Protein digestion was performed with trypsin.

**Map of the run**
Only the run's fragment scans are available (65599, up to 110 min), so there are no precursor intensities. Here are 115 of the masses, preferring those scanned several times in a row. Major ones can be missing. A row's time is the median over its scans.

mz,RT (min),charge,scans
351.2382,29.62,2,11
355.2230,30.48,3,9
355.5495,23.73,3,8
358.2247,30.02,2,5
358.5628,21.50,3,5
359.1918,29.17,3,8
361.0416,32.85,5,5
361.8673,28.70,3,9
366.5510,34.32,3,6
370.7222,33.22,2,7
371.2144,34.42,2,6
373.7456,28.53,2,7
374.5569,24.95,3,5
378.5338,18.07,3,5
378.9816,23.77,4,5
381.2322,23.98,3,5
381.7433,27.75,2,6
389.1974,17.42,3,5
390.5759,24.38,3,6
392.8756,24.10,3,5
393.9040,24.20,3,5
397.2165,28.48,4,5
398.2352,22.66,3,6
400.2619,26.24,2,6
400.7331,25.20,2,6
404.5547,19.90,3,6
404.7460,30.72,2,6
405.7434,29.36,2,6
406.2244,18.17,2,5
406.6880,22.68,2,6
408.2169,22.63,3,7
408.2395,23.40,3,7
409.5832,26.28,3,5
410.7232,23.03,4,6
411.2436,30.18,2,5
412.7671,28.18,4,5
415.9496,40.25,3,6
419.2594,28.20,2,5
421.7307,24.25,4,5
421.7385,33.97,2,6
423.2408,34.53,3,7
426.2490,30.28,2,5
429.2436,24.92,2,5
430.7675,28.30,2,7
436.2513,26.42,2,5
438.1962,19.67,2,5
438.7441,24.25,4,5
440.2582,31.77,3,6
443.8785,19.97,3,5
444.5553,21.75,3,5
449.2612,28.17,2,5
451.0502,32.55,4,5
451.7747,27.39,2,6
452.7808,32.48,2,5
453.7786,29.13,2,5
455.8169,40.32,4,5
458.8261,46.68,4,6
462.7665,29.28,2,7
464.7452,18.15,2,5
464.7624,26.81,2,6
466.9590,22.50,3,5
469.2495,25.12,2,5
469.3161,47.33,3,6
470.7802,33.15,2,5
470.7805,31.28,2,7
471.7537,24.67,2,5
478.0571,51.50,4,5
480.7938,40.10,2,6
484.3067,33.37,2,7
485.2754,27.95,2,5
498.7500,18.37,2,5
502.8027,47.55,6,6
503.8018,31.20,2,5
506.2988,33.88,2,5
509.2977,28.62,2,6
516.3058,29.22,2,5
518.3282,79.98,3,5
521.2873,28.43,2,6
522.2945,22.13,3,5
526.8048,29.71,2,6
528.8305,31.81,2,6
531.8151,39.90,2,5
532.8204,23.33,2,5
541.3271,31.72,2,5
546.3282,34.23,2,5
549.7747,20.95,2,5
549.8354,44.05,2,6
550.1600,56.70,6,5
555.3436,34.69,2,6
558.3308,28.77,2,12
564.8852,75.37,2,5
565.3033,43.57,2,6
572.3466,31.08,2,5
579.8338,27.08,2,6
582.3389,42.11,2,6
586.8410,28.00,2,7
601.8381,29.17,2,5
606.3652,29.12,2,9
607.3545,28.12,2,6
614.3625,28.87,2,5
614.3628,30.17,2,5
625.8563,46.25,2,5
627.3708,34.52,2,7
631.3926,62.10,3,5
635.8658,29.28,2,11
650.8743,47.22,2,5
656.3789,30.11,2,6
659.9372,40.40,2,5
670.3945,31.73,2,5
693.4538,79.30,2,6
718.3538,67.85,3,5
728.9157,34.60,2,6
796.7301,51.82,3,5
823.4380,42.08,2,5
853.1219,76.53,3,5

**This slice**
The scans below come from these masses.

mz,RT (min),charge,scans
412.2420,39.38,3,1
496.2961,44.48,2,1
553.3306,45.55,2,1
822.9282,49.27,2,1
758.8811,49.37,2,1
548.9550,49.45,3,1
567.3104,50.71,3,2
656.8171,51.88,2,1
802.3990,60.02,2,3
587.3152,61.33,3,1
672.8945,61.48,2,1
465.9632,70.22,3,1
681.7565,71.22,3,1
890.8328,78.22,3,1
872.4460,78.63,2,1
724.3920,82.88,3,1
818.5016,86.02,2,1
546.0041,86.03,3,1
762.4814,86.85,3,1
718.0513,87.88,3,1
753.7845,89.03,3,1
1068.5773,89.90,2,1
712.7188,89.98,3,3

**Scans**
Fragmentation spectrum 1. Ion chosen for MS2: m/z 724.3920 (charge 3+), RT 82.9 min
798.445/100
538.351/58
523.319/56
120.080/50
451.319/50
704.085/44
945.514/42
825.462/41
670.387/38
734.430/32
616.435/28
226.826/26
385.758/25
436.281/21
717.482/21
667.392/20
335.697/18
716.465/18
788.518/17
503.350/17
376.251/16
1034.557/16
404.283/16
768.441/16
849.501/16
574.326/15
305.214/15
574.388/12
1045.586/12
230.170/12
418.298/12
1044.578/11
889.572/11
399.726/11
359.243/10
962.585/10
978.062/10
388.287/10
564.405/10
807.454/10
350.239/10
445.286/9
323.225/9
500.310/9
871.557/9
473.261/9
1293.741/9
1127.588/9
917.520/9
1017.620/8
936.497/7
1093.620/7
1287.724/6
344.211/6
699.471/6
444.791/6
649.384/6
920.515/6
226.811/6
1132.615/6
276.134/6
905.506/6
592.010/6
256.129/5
Putative peptide: (+304.21)-AFFQFVSSQGTESK(+304.21), confident, 99%
Matched peaks: 451.319 y(1), 538.351 y(2), 667.392 y(3), 768.441 y(4), 825.462 y(5), 1127.588 y(8), 376.251 b(1), 523.319 b(2), 670.387 b(3), 798.445 b(4), 945.514 b(5), 1044.578 b(6), 649.384 y(3)-H2O, 807.454 y(5)-H2O, 936.497 y(6)-NH3, 917.520 a(5), 276.134 int. FQ, 120.080 imm F, 305.214 whole tag, 1045.586 b(6) 13C

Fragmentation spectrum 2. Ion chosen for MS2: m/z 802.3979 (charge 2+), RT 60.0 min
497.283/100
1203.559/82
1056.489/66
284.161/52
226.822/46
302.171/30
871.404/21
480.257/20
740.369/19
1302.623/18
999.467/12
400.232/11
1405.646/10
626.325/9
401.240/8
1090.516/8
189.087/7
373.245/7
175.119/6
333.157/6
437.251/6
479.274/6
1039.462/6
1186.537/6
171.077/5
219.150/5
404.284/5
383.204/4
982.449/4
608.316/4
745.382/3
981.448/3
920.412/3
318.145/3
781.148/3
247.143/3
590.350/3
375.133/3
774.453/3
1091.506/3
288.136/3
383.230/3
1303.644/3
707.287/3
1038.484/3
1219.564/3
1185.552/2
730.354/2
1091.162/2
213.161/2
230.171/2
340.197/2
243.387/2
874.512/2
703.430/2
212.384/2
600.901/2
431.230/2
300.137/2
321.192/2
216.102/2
Putative peptide: TSLVFGQMNEPPGAR, confident, 99%
Matched peaks: 175.119 y(1), 400.232 y(4), 497.283 y(5), 626.325 y(6), 740.369 y(7), 871.404 y(8), 999.467 y(9), 1056.489 y(10), 1203.559 y(11), 1302.623 y(12), 189.087 b(2), 302.171 b(3), 401.240 b(4), 383.204 y(4)-NH3, 480.257 y(5)-NH3, 608.316 y(6)-H2O, 982.449 y(9)-NH3, 1038.484 y(10)-H2O, 1039.462 y(10)-NH3, 1185.552 y(11)-H2O, 171.077 b(2)-H2O, 284.161 b(3)-H2O, 383.230 b(4)-H2O, 373.245 a(4), 213.161 int. LV, 219.150 int. VF-CO, 247.143 int. VF, 333.157 int. FGQ, 375.133 int. MNE

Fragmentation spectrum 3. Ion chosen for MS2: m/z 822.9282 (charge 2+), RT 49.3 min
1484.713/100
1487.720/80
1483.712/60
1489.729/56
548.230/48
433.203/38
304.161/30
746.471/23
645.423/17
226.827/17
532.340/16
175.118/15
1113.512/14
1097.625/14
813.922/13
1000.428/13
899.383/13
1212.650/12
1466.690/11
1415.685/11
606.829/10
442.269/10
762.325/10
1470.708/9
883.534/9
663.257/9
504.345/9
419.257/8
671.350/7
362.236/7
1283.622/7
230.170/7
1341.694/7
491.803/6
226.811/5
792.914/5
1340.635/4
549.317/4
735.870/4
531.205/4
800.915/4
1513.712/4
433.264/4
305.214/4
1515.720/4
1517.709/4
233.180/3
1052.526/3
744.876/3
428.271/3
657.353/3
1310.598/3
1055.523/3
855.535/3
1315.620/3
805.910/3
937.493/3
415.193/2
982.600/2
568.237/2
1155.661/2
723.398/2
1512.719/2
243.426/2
Putative peptide: (+304.21)-GGILTHVDDEER, confident, 99%
Matched peaks: 175.118 y(1), 304.161 y(2), 433.203 y(3), 548.230 y(4), 663.257 y(5), 762.325 y(6), 899.383 y(7), 1000.428 y(8), 1113.512 y(9), 1283.622 y(11), 362.236 b(1), 419.257 b(2), 532.340 b(3), 645.423 b(4), 746.471 b(5), 883.534 b(6), 442.269 b(6)++, 982.600 b(7), 491.803 b(7)++, 1097.625 b(8), 549.317 b(8)++, 1212.650 b(9), 606.829 b(9)++, 1341.694 b(10), 671.350 b(10)++, 735.870 b(11)++, 415.193 y(3)-H2O, 531.205 y(4)-NH3, 433.264 b(6)-H2O++, 504.345 a(3), 855.535 a(6), 813.922 prec-H2O++, 305.214 whole tag

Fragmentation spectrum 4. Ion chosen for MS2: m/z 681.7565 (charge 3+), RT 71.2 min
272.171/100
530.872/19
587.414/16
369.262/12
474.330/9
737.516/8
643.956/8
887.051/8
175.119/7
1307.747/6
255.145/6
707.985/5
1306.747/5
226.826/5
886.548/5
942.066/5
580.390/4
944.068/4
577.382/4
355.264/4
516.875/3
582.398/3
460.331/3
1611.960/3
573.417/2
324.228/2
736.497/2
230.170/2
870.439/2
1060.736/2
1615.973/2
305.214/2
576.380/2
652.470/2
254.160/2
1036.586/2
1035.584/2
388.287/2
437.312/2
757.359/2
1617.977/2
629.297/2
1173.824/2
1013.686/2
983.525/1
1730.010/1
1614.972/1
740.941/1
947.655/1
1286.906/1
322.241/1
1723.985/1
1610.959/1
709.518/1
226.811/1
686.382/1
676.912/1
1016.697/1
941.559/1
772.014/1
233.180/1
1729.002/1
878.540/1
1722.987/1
Putative peptide: (+304.21)-K(+304.21)PLLILQGANDPR, confident, 99%
Matched peaks: 175.119 y(1), 272.171 y(2), 629.297 y(6), 757.359 y(7), 870.439 y(8), 983.525 y(9), 1306.747 y(12), 737.516 b(1), 369.262 b(1)++, 947.655 b(3), 474.330 b(3)++, 1060.736 b(4), 530.872 b(4)++, 1173.824 b(5), 587.414 b(5)++, 1286.906 b(6), 643.956 b(6)++, 707.985 b(7)++, 736.497 b(8)++, 772.014 b(9)++, 886.548 b(11)++, 254.160 y(2)-H2O, 255.145 y(2)-NH3, 709.518 a(1), 324.228 int. PLL, 437.312 int. PLLI, 305.214 whole tag, 887.051 b(11)++ 13C, 1307.747 y(12) 13C

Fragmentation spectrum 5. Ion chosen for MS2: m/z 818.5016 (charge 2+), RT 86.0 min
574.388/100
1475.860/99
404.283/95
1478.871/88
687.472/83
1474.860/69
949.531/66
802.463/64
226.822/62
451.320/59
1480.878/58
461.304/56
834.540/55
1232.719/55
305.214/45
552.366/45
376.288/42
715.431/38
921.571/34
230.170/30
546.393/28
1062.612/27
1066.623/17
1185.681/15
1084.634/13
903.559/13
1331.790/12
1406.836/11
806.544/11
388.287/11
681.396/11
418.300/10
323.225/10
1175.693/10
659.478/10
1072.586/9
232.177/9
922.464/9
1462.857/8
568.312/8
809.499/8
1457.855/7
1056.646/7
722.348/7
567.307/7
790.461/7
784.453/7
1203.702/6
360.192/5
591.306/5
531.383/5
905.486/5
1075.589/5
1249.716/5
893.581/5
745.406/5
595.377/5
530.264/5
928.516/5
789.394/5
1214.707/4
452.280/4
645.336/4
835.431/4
Putative peptide: (+304.21)-VGLLFSYTK(+304.21), confident, 99%
Matched peaks: 451.320 y(1), 552.366 y(2), 715.431 y(3), 802.463 y(4), 949.531 y(5), 1062.612 y(6), 1175.693 y(7), 1232.719 y(8), 404.283 b(1), 461.304 b(2), 574.388 b(3), 687.472 b(4), 834.540 b(5), 921.571 b(6), 1084.634 b(7), 1185.681 b(8), 784.453 y(4)-H2O, 1214.707 y(8)-H2O, 903.559 b(6)-H2O, 1066.623 b(7)-H2O, 376.288 a(1), 546.393 a(3), 659.478 a(4), 806.544 a(5), 893.581 a(6), 1056.646 a(7), 809.499 prec-H2O++, 305.214 whole tag

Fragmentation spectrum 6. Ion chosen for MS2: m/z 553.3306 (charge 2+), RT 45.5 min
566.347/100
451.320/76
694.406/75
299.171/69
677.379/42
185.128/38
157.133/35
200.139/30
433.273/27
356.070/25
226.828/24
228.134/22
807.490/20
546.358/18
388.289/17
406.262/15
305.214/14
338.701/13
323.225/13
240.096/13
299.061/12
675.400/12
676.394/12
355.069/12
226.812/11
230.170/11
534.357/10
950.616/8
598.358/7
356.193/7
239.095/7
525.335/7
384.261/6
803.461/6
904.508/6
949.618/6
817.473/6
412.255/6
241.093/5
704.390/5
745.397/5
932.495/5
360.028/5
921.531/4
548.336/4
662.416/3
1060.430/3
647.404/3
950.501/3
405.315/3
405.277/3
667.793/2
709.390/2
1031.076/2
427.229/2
Putative peptide: ALNLQDK(+304.21), confident, 99%
Matched peaks: 451.320 y(1), 566.347 y(2), 694.406 y(3), 807.490 y(4), 921.531 y(5), 185.128 b(2), 299.171 b(3), 412.255 b(4), 548.336 y(2)-H2O, 676.394 y(3)-H2O, 677.379 y(3)-NH3, 904.508 y(5)-NH3, 157.133 a(2), 384.261 a(4), 200.139 int. LN-CO, 228.134 int. LN, 356.193 int. NLQ, 305.214 whole tag

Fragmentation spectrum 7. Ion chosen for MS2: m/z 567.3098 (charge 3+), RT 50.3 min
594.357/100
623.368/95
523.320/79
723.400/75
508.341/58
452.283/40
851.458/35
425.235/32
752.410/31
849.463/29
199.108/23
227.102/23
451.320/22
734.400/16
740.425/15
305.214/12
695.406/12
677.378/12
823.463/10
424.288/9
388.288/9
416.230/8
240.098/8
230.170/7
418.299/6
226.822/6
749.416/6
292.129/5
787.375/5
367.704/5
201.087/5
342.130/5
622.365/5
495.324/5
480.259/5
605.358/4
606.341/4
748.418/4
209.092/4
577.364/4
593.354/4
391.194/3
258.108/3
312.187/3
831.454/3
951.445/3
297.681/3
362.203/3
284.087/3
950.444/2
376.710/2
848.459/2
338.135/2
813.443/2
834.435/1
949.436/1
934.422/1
Putative peptide: (+304.21)-TVMQSPEGDK(+304.21), tentative, 50%
Matched peaks: 451.320 y(1), 623.368 y(3), 312.187 y(3)++, 752.410 y(4), 376.710 y(4)++, 849.463 y(5), 425.235 y(5)++, 851.458 b(5), 605.358 y(3)-H2O, 606.341 y(3)-NH3, 734.400 y(4)-H2O, 367.704 y(4)-H2O++, 831.454 y(5)-H2O, 416.230 y(5)-H2O++, 834.435 b(5)-NH3, 823.463 a(5), 305.214 whole tag

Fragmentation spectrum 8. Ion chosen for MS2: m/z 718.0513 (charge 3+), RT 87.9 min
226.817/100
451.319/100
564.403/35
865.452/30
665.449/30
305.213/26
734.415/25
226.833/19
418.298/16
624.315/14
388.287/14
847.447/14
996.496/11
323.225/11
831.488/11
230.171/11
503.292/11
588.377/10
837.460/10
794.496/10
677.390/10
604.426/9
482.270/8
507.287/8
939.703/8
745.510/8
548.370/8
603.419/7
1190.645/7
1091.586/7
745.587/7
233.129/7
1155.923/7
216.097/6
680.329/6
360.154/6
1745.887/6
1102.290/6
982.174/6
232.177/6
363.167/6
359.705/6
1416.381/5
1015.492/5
Putative peptide: (+304.21)-W(+15.99)LGGMMTNFETIK(+304.21), fairly confident, 90%
Matched peaks: 451.319 y(1), 564.403 y(2), 665.449 y(3), 794.496 y(4), 507.287 b(1), 677.390 b(3), 734.415 b(4), 865.452 b(5), 996.496 b(6), 847.447 b(5)-H2O, 837.460 a(5), 216.097 int. TN, 363.167 int. TNF, 305.213 whole tag

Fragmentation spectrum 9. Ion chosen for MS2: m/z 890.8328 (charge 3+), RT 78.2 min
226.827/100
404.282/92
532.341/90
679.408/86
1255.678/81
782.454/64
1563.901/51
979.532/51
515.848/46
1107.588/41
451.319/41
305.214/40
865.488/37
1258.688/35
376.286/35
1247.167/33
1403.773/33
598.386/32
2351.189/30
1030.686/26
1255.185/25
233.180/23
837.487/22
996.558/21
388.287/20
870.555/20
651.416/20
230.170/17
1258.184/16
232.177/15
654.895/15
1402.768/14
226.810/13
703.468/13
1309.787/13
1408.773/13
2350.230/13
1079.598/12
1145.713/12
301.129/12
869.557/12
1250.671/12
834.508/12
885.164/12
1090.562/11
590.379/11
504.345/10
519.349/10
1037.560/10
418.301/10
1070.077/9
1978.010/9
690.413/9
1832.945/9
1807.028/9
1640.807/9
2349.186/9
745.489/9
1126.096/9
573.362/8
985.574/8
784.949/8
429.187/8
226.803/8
Putative peptide: (+304.21)-VQFWNQPSAYDK(+304.21)FK(+304.21), confident, 99%
Matched peaks: 451.319 y(1), 598.386 y(2), 1030.686 y(3), 515.848 y(3)++, 1145.713 y(4), 573.362 y(4)++, 654.895 y(5)++, 690.413 y(6)++, 1563.901 y(8), 782.454 y(8)++, 1070.077 y(12)++, 404.282 b(1), 532.341 b(2), 679.408 b(3), 865.488 b(4), 979.532 b(5), 1107.588 b(6), 1640.807 b(11), 1090.562 b(6)-NH3, 376.286 a(1), 504.345 a(2), 651.416 a(3), 1079.598 a(6), 885.164 prec-NH3+++, 301.129 int. WN, 429.187 int. WNQ, 305.214 whole tag

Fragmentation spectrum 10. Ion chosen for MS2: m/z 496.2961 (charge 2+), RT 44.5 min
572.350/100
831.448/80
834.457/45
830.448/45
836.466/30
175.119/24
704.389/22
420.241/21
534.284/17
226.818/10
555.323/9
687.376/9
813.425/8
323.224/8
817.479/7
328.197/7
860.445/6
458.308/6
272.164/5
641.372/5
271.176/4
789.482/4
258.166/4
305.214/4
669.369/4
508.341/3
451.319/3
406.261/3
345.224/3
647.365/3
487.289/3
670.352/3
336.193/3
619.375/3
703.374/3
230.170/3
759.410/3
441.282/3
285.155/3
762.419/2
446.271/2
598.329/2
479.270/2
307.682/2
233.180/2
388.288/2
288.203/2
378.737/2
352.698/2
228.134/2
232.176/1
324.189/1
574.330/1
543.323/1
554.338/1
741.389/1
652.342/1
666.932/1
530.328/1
Putative peptide: no peptide assigned

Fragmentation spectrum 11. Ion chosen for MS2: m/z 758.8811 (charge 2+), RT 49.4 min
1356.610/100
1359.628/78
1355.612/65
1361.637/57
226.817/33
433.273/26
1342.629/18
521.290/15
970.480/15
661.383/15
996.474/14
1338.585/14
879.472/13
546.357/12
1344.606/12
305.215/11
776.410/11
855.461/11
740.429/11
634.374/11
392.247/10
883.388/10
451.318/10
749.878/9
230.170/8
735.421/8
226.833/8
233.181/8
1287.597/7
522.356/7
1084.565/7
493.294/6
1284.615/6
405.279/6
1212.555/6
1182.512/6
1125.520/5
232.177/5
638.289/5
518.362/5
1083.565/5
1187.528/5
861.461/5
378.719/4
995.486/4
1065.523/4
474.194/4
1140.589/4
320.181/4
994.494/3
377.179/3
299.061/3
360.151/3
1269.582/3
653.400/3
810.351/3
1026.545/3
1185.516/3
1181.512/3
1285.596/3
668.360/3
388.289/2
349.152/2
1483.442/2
Putative peptide: (+304.21)-SELTGSFNSDR, confident, 99%
Matched peaks: 377.179 y(3), 638.289 y(5), 883.388 y(8), 996.474 y(9), 1125.520 y(10), 392.247 b(1), 521.290 b(2), 634.374 b(3), 735.421 b(4), 879.472 b(6), 1026.545 b(7), 1140.589 b(8), 360.151 y(3)-NH3, 474.194 y(4)-NH3, 861.461 b(6)-H2O, 493.294 a(2), 749.878 prec-H2O++, 305.215 whole tag

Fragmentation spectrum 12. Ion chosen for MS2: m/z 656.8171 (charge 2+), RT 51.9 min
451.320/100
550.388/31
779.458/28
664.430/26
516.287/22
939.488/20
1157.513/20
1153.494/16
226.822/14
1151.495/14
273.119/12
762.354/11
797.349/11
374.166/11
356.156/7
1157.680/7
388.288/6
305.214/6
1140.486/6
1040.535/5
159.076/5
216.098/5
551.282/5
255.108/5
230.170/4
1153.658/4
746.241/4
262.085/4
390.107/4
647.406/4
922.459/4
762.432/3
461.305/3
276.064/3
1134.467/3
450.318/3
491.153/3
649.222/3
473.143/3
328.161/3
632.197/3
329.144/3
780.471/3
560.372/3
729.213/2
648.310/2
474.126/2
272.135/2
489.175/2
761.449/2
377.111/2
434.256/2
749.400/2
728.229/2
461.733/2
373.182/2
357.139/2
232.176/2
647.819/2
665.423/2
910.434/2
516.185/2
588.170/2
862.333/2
Putative peptide: (+304.21)-MDMDLNNR, fairly confident, 90%
Matched peaks: 516.287 y(4), 762.354 y(6), 551.282 b(2), 797.349 b(4), 910.434 b(5), 272.135 y(2)-NH3, 647.819 prec-H2O++, 648.310 prec-NH3++, 305.214 whole tag

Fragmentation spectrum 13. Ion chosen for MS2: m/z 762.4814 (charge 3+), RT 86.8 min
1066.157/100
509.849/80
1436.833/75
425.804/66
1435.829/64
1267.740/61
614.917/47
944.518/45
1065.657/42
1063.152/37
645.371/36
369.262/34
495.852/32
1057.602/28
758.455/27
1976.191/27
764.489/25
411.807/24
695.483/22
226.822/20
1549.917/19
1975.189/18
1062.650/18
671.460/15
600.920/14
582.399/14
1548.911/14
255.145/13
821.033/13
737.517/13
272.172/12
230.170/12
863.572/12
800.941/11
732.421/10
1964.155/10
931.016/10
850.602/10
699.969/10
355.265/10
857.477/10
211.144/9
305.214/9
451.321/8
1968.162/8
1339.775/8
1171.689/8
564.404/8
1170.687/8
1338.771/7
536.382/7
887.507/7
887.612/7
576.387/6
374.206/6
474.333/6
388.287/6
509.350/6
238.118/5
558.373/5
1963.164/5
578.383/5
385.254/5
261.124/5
Putative peptide: (+304.21)-K(+304.21)LPAPLIGELPYLPR, confident, 99%
Matched peaks: 272.172 y(2), 385.254 y(3), 645.371 y(5), 758.455 y(6), 944.518 y(8), 1057.602 y(9), 1170.687 y(10), 1267.740 y(11), 1338.771 y(12), 1435.829 y(13), 1548.911 y(14), 737.517 b(1), 369.262 b(1)++, 850.602 b(2), 425.804 b(2)++, 474.333 b(3)++, 509.849 b(4)++, 558.373 b(5)++, 614.917 b(6)++, 671.460 b(7)++, 699.969 b(8)++, 764.489 b(9)++, 821.033 b(10)++, 255.145 y(2)-NH3, 211.144 int. LP, 261.124 int. PY, 374.206 int. LPY, 305.214 whole tag, 1171.689 y(10) 13C, 1339.775 y(12) 13C, 1436.833 y(13) 13C, 1549.917 y(14) 13C

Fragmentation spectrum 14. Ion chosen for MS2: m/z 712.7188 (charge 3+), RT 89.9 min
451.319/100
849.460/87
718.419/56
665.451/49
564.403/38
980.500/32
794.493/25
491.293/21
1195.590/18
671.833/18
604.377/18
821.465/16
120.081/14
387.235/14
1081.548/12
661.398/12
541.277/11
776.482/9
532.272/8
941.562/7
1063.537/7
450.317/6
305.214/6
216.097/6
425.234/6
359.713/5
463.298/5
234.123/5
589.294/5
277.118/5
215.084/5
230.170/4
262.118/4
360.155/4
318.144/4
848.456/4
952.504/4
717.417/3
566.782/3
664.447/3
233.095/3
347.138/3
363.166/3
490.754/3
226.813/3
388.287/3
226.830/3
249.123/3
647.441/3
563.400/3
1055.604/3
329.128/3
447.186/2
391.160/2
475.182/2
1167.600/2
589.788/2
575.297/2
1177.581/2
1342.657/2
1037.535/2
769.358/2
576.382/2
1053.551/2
Compared with scan 8, the neutral mass is about 16.00 Da lighter. Recurring here: scan 8's y(1), y(2), y(3) and y(4). Shifted by that mass: scan 8's b(1) to 491.293, b(3) to 661.398, b(4) to 718.419, b(5) to 849.460, b(6) to 980.500.
Putative peptide: (+304.21)-WLGGMMTNFETIK(+304.21), confident, 99%
Matched peaks: 451.319 y(1), 564.403 y(2), 665.451 y(3), 794.493 y(4), 941.562 y(5), 1055.604 y(6), 491.293 b(1), 604.377 b(2), 661.398 b(3), 718.419 b(4), 849.460 b(5), 980.500 b(6), 1081.548 b(7), 1195.590 b(8), 1342.657 b(9), 647.441 y(3)-H2O, 776.482 y(4)-H2O, 1063.537 b(7)-H2O, 1177.581 b(8)-H2O, 463.298 a(1), 576.382 a(2), 821.465 a(5), 952.504 a(6), 1053.551 a(7), 1167.600 a(8), 215.084 int. MT-H2O, 216.097 int. TN, 233.095 int. MT, 234.123 int. NF-CO, 249.123 int. FE-CO, 262.118 int. NF, 277.118 int. FE, 329.128 int. MTN-H2O, 347.138 int. MTN, 363.166 int. TNF, 391.160 int. NFE, 120.081 imm F, 305.214 whole tag

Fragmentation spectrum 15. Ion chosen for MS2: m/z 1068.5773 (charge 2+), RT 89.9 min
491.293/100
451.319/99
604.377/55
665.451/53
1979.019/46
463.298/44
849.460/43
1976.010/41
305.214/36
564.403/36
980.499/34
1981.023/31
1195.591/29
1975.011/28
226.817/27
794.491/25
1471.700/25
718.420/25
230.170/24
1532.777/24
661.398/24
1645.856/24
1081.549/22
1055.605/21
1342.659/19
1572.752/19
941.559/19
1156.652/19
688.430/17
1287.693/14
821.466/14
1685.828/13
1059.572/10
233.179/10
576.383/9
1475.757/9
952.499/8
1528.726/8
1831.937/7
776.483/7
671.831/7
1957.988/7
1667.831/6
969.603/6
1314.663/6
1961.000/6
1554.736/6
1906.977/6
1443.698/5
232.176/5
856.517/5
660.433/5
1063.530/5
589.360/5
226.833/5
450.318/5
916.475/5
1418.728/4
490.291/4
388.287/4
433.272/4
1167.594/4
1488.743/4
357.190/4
The same neutral mass as scan 14, at another charge and at about the same time. Recurring here: that scan's b(8), b(9), y(1), y(2), y(3), y(4), y(5) and y(6).
Putative peptide: (+304.21)-WLGGMMTNFETIK(+304.21), confident, 99%
Matched peaks: 451.319 y(1), 564.403 y(2), 665.451 y(3), 794.491 y(4), 941.559 y(5), 1055.605 y(6), 1156.652 y(7), 1287.693 y(8), 1418.728 y(9), 1475.757 y(10), 1532.777 y(11), 1645.856 y(12), 491.293 b(1), 604.377 b(2), 661.398 b(3), 718.420 b(4), 849.460 b(5), 980.499 b(6), 1081.549 b(7), 1195.591 b(8), 1342.659 b(9), 1471.700 b(10), 1572.752 b(11), 1685.828 b(12), 776.483 y(4)-H2O, 1063.530 b(7)-H2O, 1554.736 b(11)-H2O, 1667.831 b(12)-H2O, 463.298 a(1), 576.383 a(2), 821.466 a(5), 952.499 a(6), 1167.594 a(8), 1314.663 a(9), 1443.698 a(10), 1059.572 prec-H2O++, 305.214 whole tag

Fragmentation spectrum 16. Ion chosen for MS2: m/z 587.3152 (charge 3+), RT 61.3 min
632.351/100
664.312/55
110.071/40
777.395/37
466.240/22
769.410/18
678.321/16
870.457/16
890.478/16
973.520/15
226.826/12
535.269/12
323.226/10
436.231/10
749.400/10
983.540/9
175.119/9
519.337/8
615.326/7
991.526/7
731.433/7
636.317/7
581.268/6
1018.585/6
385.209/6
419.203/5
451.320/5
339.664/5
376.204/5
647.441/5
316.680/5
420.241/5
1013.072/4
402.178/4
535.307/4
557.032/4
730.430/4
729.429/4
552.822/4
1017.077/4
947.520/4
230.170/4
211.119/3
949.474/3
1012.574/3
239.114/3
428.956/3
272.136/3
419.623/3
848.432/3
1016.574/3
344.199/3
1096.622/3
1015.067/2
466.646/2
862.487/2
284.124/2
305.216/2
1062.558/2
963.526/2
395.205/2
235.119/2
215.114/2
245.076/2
Putative peptide: (+304.21)-DDEILTHPVFNR, confident, 99%
Matched peaks: 175.119 y(1), 436.231 y(3), 632.351 y(5), 316.680 y(5)++, 769.410 y(6), 385.209 y(6)++, 870.457 y(7), 983.540 y(8), 1096.622 y(9), 420.241 b(1), 535.269 b(2), 664.312 b(3), 777.395 b(4), 890.478 b(5), 991.526 b(6), 272.136 y(2)-NH3, 419.203 y(3)-NH3, 615.326 y(5)-NH3, 973.520 b(6)-H2O, 636.317 a(3), 749.400 a(4), 862.487 a(5), 963.526 a(6), 211.119 int. TH-CO, 235.119 int. HP, 239.114 int. TH, 245.076 int. DE, 344.199 int. PVF, 110.071 imm H, 305.216 whole tag

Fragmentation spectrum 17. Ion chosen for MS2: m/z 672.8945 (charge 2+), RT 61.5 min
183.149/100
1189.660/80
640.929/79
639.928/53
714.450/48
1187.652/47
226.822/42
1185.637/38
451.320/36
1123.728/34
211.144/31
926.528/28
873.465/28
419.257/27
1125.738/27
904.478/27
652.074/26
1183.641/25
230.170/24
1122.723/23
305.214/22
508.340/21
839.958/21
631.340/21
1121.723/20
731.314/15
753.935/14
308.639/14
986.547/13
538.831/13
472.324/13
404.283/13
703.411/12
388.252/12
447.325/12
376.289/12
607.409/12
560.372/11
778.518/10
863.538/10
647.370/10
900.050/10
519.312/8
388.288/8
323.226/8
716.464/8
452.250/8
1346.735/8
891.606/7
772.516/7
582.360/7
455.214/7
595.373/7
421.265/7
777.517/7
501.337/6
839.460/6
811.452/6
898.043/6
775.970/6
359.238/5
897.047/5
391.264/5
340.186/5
Putative peptide: (+304.21)-NPDIEIIAR, tentative, 45%
Matched peaks: 359.238 y(3), 472.324 y(4), 714.450 y(6), 926.528 y(8), 419.257 b(1), 631.340 b(3), 873.465 b(5), 986.547 b(6), 391.264 a(1), 305.214 whole tag

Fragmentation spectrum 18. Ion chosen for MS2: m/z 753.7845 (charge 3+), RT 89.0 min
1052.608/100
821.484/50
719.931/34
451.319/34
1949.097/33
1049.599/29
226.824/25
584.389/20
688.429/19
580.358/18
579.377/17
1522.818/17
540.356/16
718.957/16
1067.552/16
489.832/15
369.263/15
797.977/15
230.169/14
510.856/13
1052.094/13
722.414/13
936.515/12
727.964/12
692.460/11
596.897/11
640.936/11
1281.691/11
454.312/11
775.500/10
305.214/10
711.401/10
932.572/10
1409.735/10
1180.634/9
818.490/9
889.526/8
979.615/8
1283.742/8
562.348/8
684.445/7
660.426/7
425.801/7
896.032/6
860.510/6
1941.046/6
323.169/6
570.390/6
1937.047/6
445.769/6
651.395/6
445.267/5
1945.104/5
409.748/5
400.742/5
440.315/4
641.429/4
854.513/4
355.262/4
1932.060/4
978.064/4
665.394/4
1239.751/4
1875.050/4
Putative peptide: (+304.21)-K(+304.21)LQTLMDVGLTYIR, confident, 99%
Matched peaks: 665.394 y(5), 722.414 y(6), 821.484 y(7), 936.515 y(8), 1067.552 y(9), 1180.634 y(10), 1281.691 y(11), 1409.735 y(12), 1522.818 y(13), 369.263 b(1)++, 425.801 b(2)++, 489.832 b(3)++, 540.356 b(4)++, 596.897 b(5)++, 719.931 b(7)++, 797.977 b(9)++, 854.513 b(10)++, 896.032 b(11)-H2O++, 978.064 b(12)-NH3++, 305.214 whole tag

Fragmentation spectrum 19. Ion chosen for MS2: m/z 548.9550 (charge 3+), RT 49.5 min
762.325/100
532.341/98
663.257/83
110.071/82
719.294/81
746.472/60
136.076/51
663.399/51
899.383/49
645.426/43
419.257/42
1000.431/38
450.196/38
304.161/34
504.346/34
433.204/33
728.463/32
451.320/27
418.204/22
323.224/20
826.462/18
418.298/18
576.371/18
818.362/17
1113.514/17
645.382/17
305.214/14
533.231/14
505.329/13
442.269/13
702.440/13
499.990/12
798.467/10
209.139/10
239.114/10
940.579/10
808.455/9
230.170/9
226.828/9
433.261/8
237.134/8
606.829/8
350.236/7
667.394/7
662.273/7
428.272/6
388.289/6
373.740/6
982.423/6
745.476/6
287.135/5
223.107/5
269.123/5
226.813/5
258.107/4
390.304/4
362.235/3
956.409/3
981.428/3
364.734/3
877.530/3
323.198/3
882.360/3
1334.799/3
Same neutral mass as scan 3, at another charge and at about the same time. The peaks in common include that scan's b(9)++, y(2), y(3), y(5), y(6), y(7), y(8) and y(9).
Putative peptide: (+304.21)-GGILTHVDDEER, confident, 99%
Matched peaks: 304.161 y(2), 433.204 y(3), 663.257 y(5), 762.325 y(6), 899.383 y(7), 450.196 y(7)++, 1000.431 y(8), 1113.514 y(9), 362.235 b(1), 419.257 b(2), 532.341 b(3), 645.426 b(4), 746.472 b(5), 442.269 b(6)++, 606.829 b(9)++, 287.135 y(2)-NH3, 882.360 y(7)-NH3, 982.423 y(8)-H2O, 728.463 b(5)-H2O, 433.261 b(6)-H2O++, 504.346 a(3), 209.139 int. HV-CO, 237.134 int. HV, 239.114 int. TH, 110.071 imm H, 305.214 whole tag
Probably co-isolated: (+304.21)-LSASYVGEDNER, 3+, precursor 548.61. Ions: 418.204 y(3), 505.329 b(2), 533.231 y(4), 576.371 b(3), 662.273 y(5), 663.399 b(4), 719.294 y(6), 818.362 y(7), 826.462 b(5), 981.428 y(8)

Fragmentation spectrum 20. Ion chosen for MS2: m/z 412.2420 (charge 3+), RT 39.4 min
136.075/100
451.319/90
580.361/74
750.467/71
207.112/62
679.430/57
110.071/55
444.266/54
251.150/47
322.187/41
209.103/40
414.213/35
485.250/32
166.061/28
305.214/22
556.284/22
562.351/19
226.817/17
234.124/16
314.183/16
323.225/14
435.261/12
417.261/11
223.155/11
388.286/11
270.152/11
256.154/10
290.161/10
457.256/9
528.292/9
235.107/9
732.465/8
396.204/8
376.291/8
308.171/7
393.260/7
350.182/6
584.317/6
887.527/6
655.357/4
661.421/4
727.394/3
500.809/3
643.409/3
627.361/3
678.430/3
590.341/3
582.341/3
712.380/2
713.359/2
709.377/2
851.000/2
Putative peptide: AYIHAVEK(+304.21), confident, 99%
Matched peaks: 451.319 y(1), 580.361 y(2), 679.430 y(3), 750.467 y(4), 887.527 y(5), 444.266 y(5)++, 500.809 y(6)++, 582.341 y(7)++, 235.107 b(2), 485.250 b(4), 556.284 b(5), 655.357 b(6), 562.351 y(2)-H2O, 661.421 y(3)-H2O, 435.261 y(5)-H2O++, 234.124 b(4)-H2O++, 207.112 a(2), 457.256 a(4), 528.292 a(5), 627.361 a(6), 209.103 int. HA, 223.155 int. IH-CO, 251.150 int. IH, 308.171 int. HAV, 322.187 int. IHA, 414.213 int. YIH, 110.071 imm H, 136.075 imm Y, 305.214 whole tag

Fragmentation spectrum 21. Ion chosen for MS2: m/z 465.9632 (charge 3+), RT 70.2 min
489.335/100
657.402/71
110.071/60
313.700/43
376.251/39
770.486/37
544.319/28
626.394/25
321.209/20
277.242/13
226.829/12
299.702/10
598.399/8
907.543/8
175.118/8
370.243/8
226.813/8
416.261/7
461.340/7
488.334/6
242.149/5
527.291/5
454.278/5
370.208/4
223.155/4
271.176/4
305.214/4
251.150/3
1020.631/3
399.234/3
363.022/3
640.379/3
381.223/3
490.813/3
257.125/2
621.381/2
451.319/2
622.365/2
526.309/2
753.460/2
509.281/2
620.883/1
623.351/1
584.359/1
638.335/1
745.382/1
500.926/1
Putative peptide: (+304.21)-ALHILQQLR, confident, 99%
Matched peaks: 175.118 y(1), 416.261 y(3), 544.319 y(4), 657.402 y(5), 770.486 y(6), 907.543 y(7), 454.278 y(7)++, 1020.631 y(8), 376.251 b(1), 489.335 b(2), 626.394 b(3), 313.700 b(3)++, 370.243 b(4)++, 490.813 b(6)++, 271.176 y(2)-NH3, 399.234 y(3)-NH3, 526.309 y(4)-H2O, 527.291 y(4)-NH3, 640.379 y(5)-NH3, 753.460 y(6)-NH3, 461.340 a(2), 598.399 a(3), 223.155 int. LH-CO, 242.149 int. LQ, 251.150 int. LH, 257.125 int. QQ, 370.208 int. LQQ, 110.071 imm H, 305.214 whole tag

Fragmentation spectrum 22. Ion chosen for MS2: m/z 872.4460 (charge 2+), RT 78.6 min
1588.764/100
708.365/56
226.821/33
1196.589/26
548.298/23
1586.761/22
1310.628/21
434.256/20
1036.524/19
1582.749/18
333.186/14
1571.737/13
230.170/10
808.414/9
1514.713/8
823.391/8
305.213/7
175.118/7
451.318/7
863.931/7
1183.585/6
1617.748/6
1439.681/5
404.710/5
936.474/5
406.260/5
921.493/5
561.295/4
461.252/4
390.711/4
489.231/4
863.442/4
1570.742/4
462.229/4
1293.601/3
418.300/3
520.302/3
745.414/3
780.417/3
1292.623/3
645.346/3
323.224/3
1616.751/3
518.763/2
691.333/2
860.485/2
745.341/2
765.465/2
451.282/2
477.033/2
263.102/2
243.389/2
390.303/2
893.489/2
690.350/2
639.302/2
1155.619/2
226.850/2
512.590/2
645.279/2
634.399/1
Putative peptide: (+304.21)-ENPYLDFVESAR, confident, 99%
Matched peaks: 175.118 y(1), 333.186 y(3), 462.229 y(4), 561.295 y(5), 708.365 y(6), 823.391 y(7), 936.474 y(8), 1196.589 y(10), 1310.628 y(11), 434.256 b(1), 548.298 b(2), 645.346 b(3), 808.414 b(4), 921.493 b(5), 1036.524 b(6), 1183.585 b(7), 690.350 y(6)-H2O, 691.333 y(6)-NH3, 1292.623 y(11)-H2O, 1293.601 y(11)-NH3, 406.260 a(1), 520.302 a(2), 780.417 a(4), 863.442 prec-H2O++, 863.931 prec-NH3++, 263.102 int. DF, 489.231 int. PYLD, 305.213 whole tag

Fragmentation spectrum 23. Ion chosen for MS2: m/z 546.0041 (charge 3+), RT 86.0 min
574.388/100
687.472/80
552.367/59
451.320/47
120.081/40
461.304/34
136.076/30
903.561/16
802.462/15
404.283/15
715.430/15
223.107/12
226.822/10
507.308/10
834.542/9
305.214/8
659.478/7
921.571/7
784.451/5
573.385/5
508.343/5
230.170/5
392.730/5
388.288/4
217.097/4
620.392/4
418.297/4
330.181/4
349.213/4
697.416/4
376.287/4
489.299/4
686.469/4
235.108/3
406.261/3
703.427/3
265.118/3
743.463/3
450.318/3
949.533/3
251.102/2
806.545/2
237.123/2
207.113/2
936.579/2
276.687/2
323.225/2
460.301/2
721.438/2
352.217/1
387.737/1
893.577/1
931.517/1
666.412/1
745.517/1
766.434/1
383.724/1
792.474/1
The same neutral mass as scan 5, in a different charge state and at about the same time. Recurring here: scan 5's b(4), b(5), b(6), y(1), y(2), y(3), y(4) and y(5).
Putative peptide: (+304.21)-VGLLFSYTK(+304.21), confident, 99%
Matched peaks: 451.320 y(1), 552.367 y(2), 276.687 y(2)++, 715.430 y(3), 802.462 y(4), 949.533 y(5), 404.283 b(1), 461.304 b(2), 574.388 b(3), 687.472 b(4), 834.542 b(5), 921.571 b(6), 697.416 y(3)-H2O, 349.213 y(3)-H2O++, 784.451 y(4)-H2O, 392.730 y(4)-H2O++, 931.517 y(5)-H2O, 903.561 b(6)-H2O, 376.287 a(1), 659.478 a(4), 806.545 a(5), 893.577 a(6), 207.113 int. FS-CO, 217.097 int. FS-H2O, 223.107 int. SY-CO, 235.108 int. FS, 237.123 int. YT-CO, 251.102 int. SY, 265.118 int. YT, 120.081 imm F, 136.076 imm Y, 305.214 whole tag

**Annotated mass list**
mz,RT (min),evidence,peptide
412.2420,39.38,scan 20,AYIHAVEK(+304.21)
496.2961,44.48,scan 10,no label
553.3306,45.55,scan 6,ALNLQDK(+304.21)
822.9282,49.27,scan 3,(+304.21)-GGILTHVDDEER
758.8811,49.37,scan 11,(+304.21)-SELTGSFNSDR
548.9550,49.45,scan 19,(+304.21)-GGILTHVDDEER
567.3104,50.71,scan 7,(+304.21)-TVMQSPEGDK(+304.21) (uncertain)
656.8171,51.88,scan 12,(+304.21)-MDMDLNNR
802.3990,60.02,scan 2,TSLVFGQMNEPPGAR
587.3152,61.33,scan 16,(+304.21)-DDEILTHPVFNR
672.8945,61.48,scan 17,(+304.21)-NPDIEIIAR (only a guess)
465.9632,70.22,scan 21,(+304.21)-ALHILQQLR
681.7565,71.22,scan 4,(+304.21)-K(+304.21)PLLILQGANDPR
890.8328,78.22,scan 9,(+304.21)-VQFWNQPSAYDK(+304.21)FK(+304.21)
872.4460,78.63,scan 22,(+304.21)-ENPYLDFVESAR
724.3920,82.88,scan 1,(+304.21)-AFFQFVSSQGTESK(+304.21)
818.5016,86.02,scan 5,(+304.21)-VGLLFSYTK(+304.21)
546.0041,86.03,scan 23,(+304.21)-VGLLFSYTK(+304.21)
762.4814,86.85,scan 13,(+304.21)-K(+304.21)LPAPLIGELPYLPR
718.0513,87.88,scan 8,(+304.21)-W(+15.99)LGGMMTNFETIK(+304.21)
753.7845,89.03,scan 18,(+304.21)-K(+304.21)LQTLMDVGLTYIR
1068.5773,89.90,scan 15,(+304.21)-WLGGMMTNFETIK(+304.21)
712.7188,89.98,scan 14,(+304.21)-WLGGMMTNFETIK(+304.21)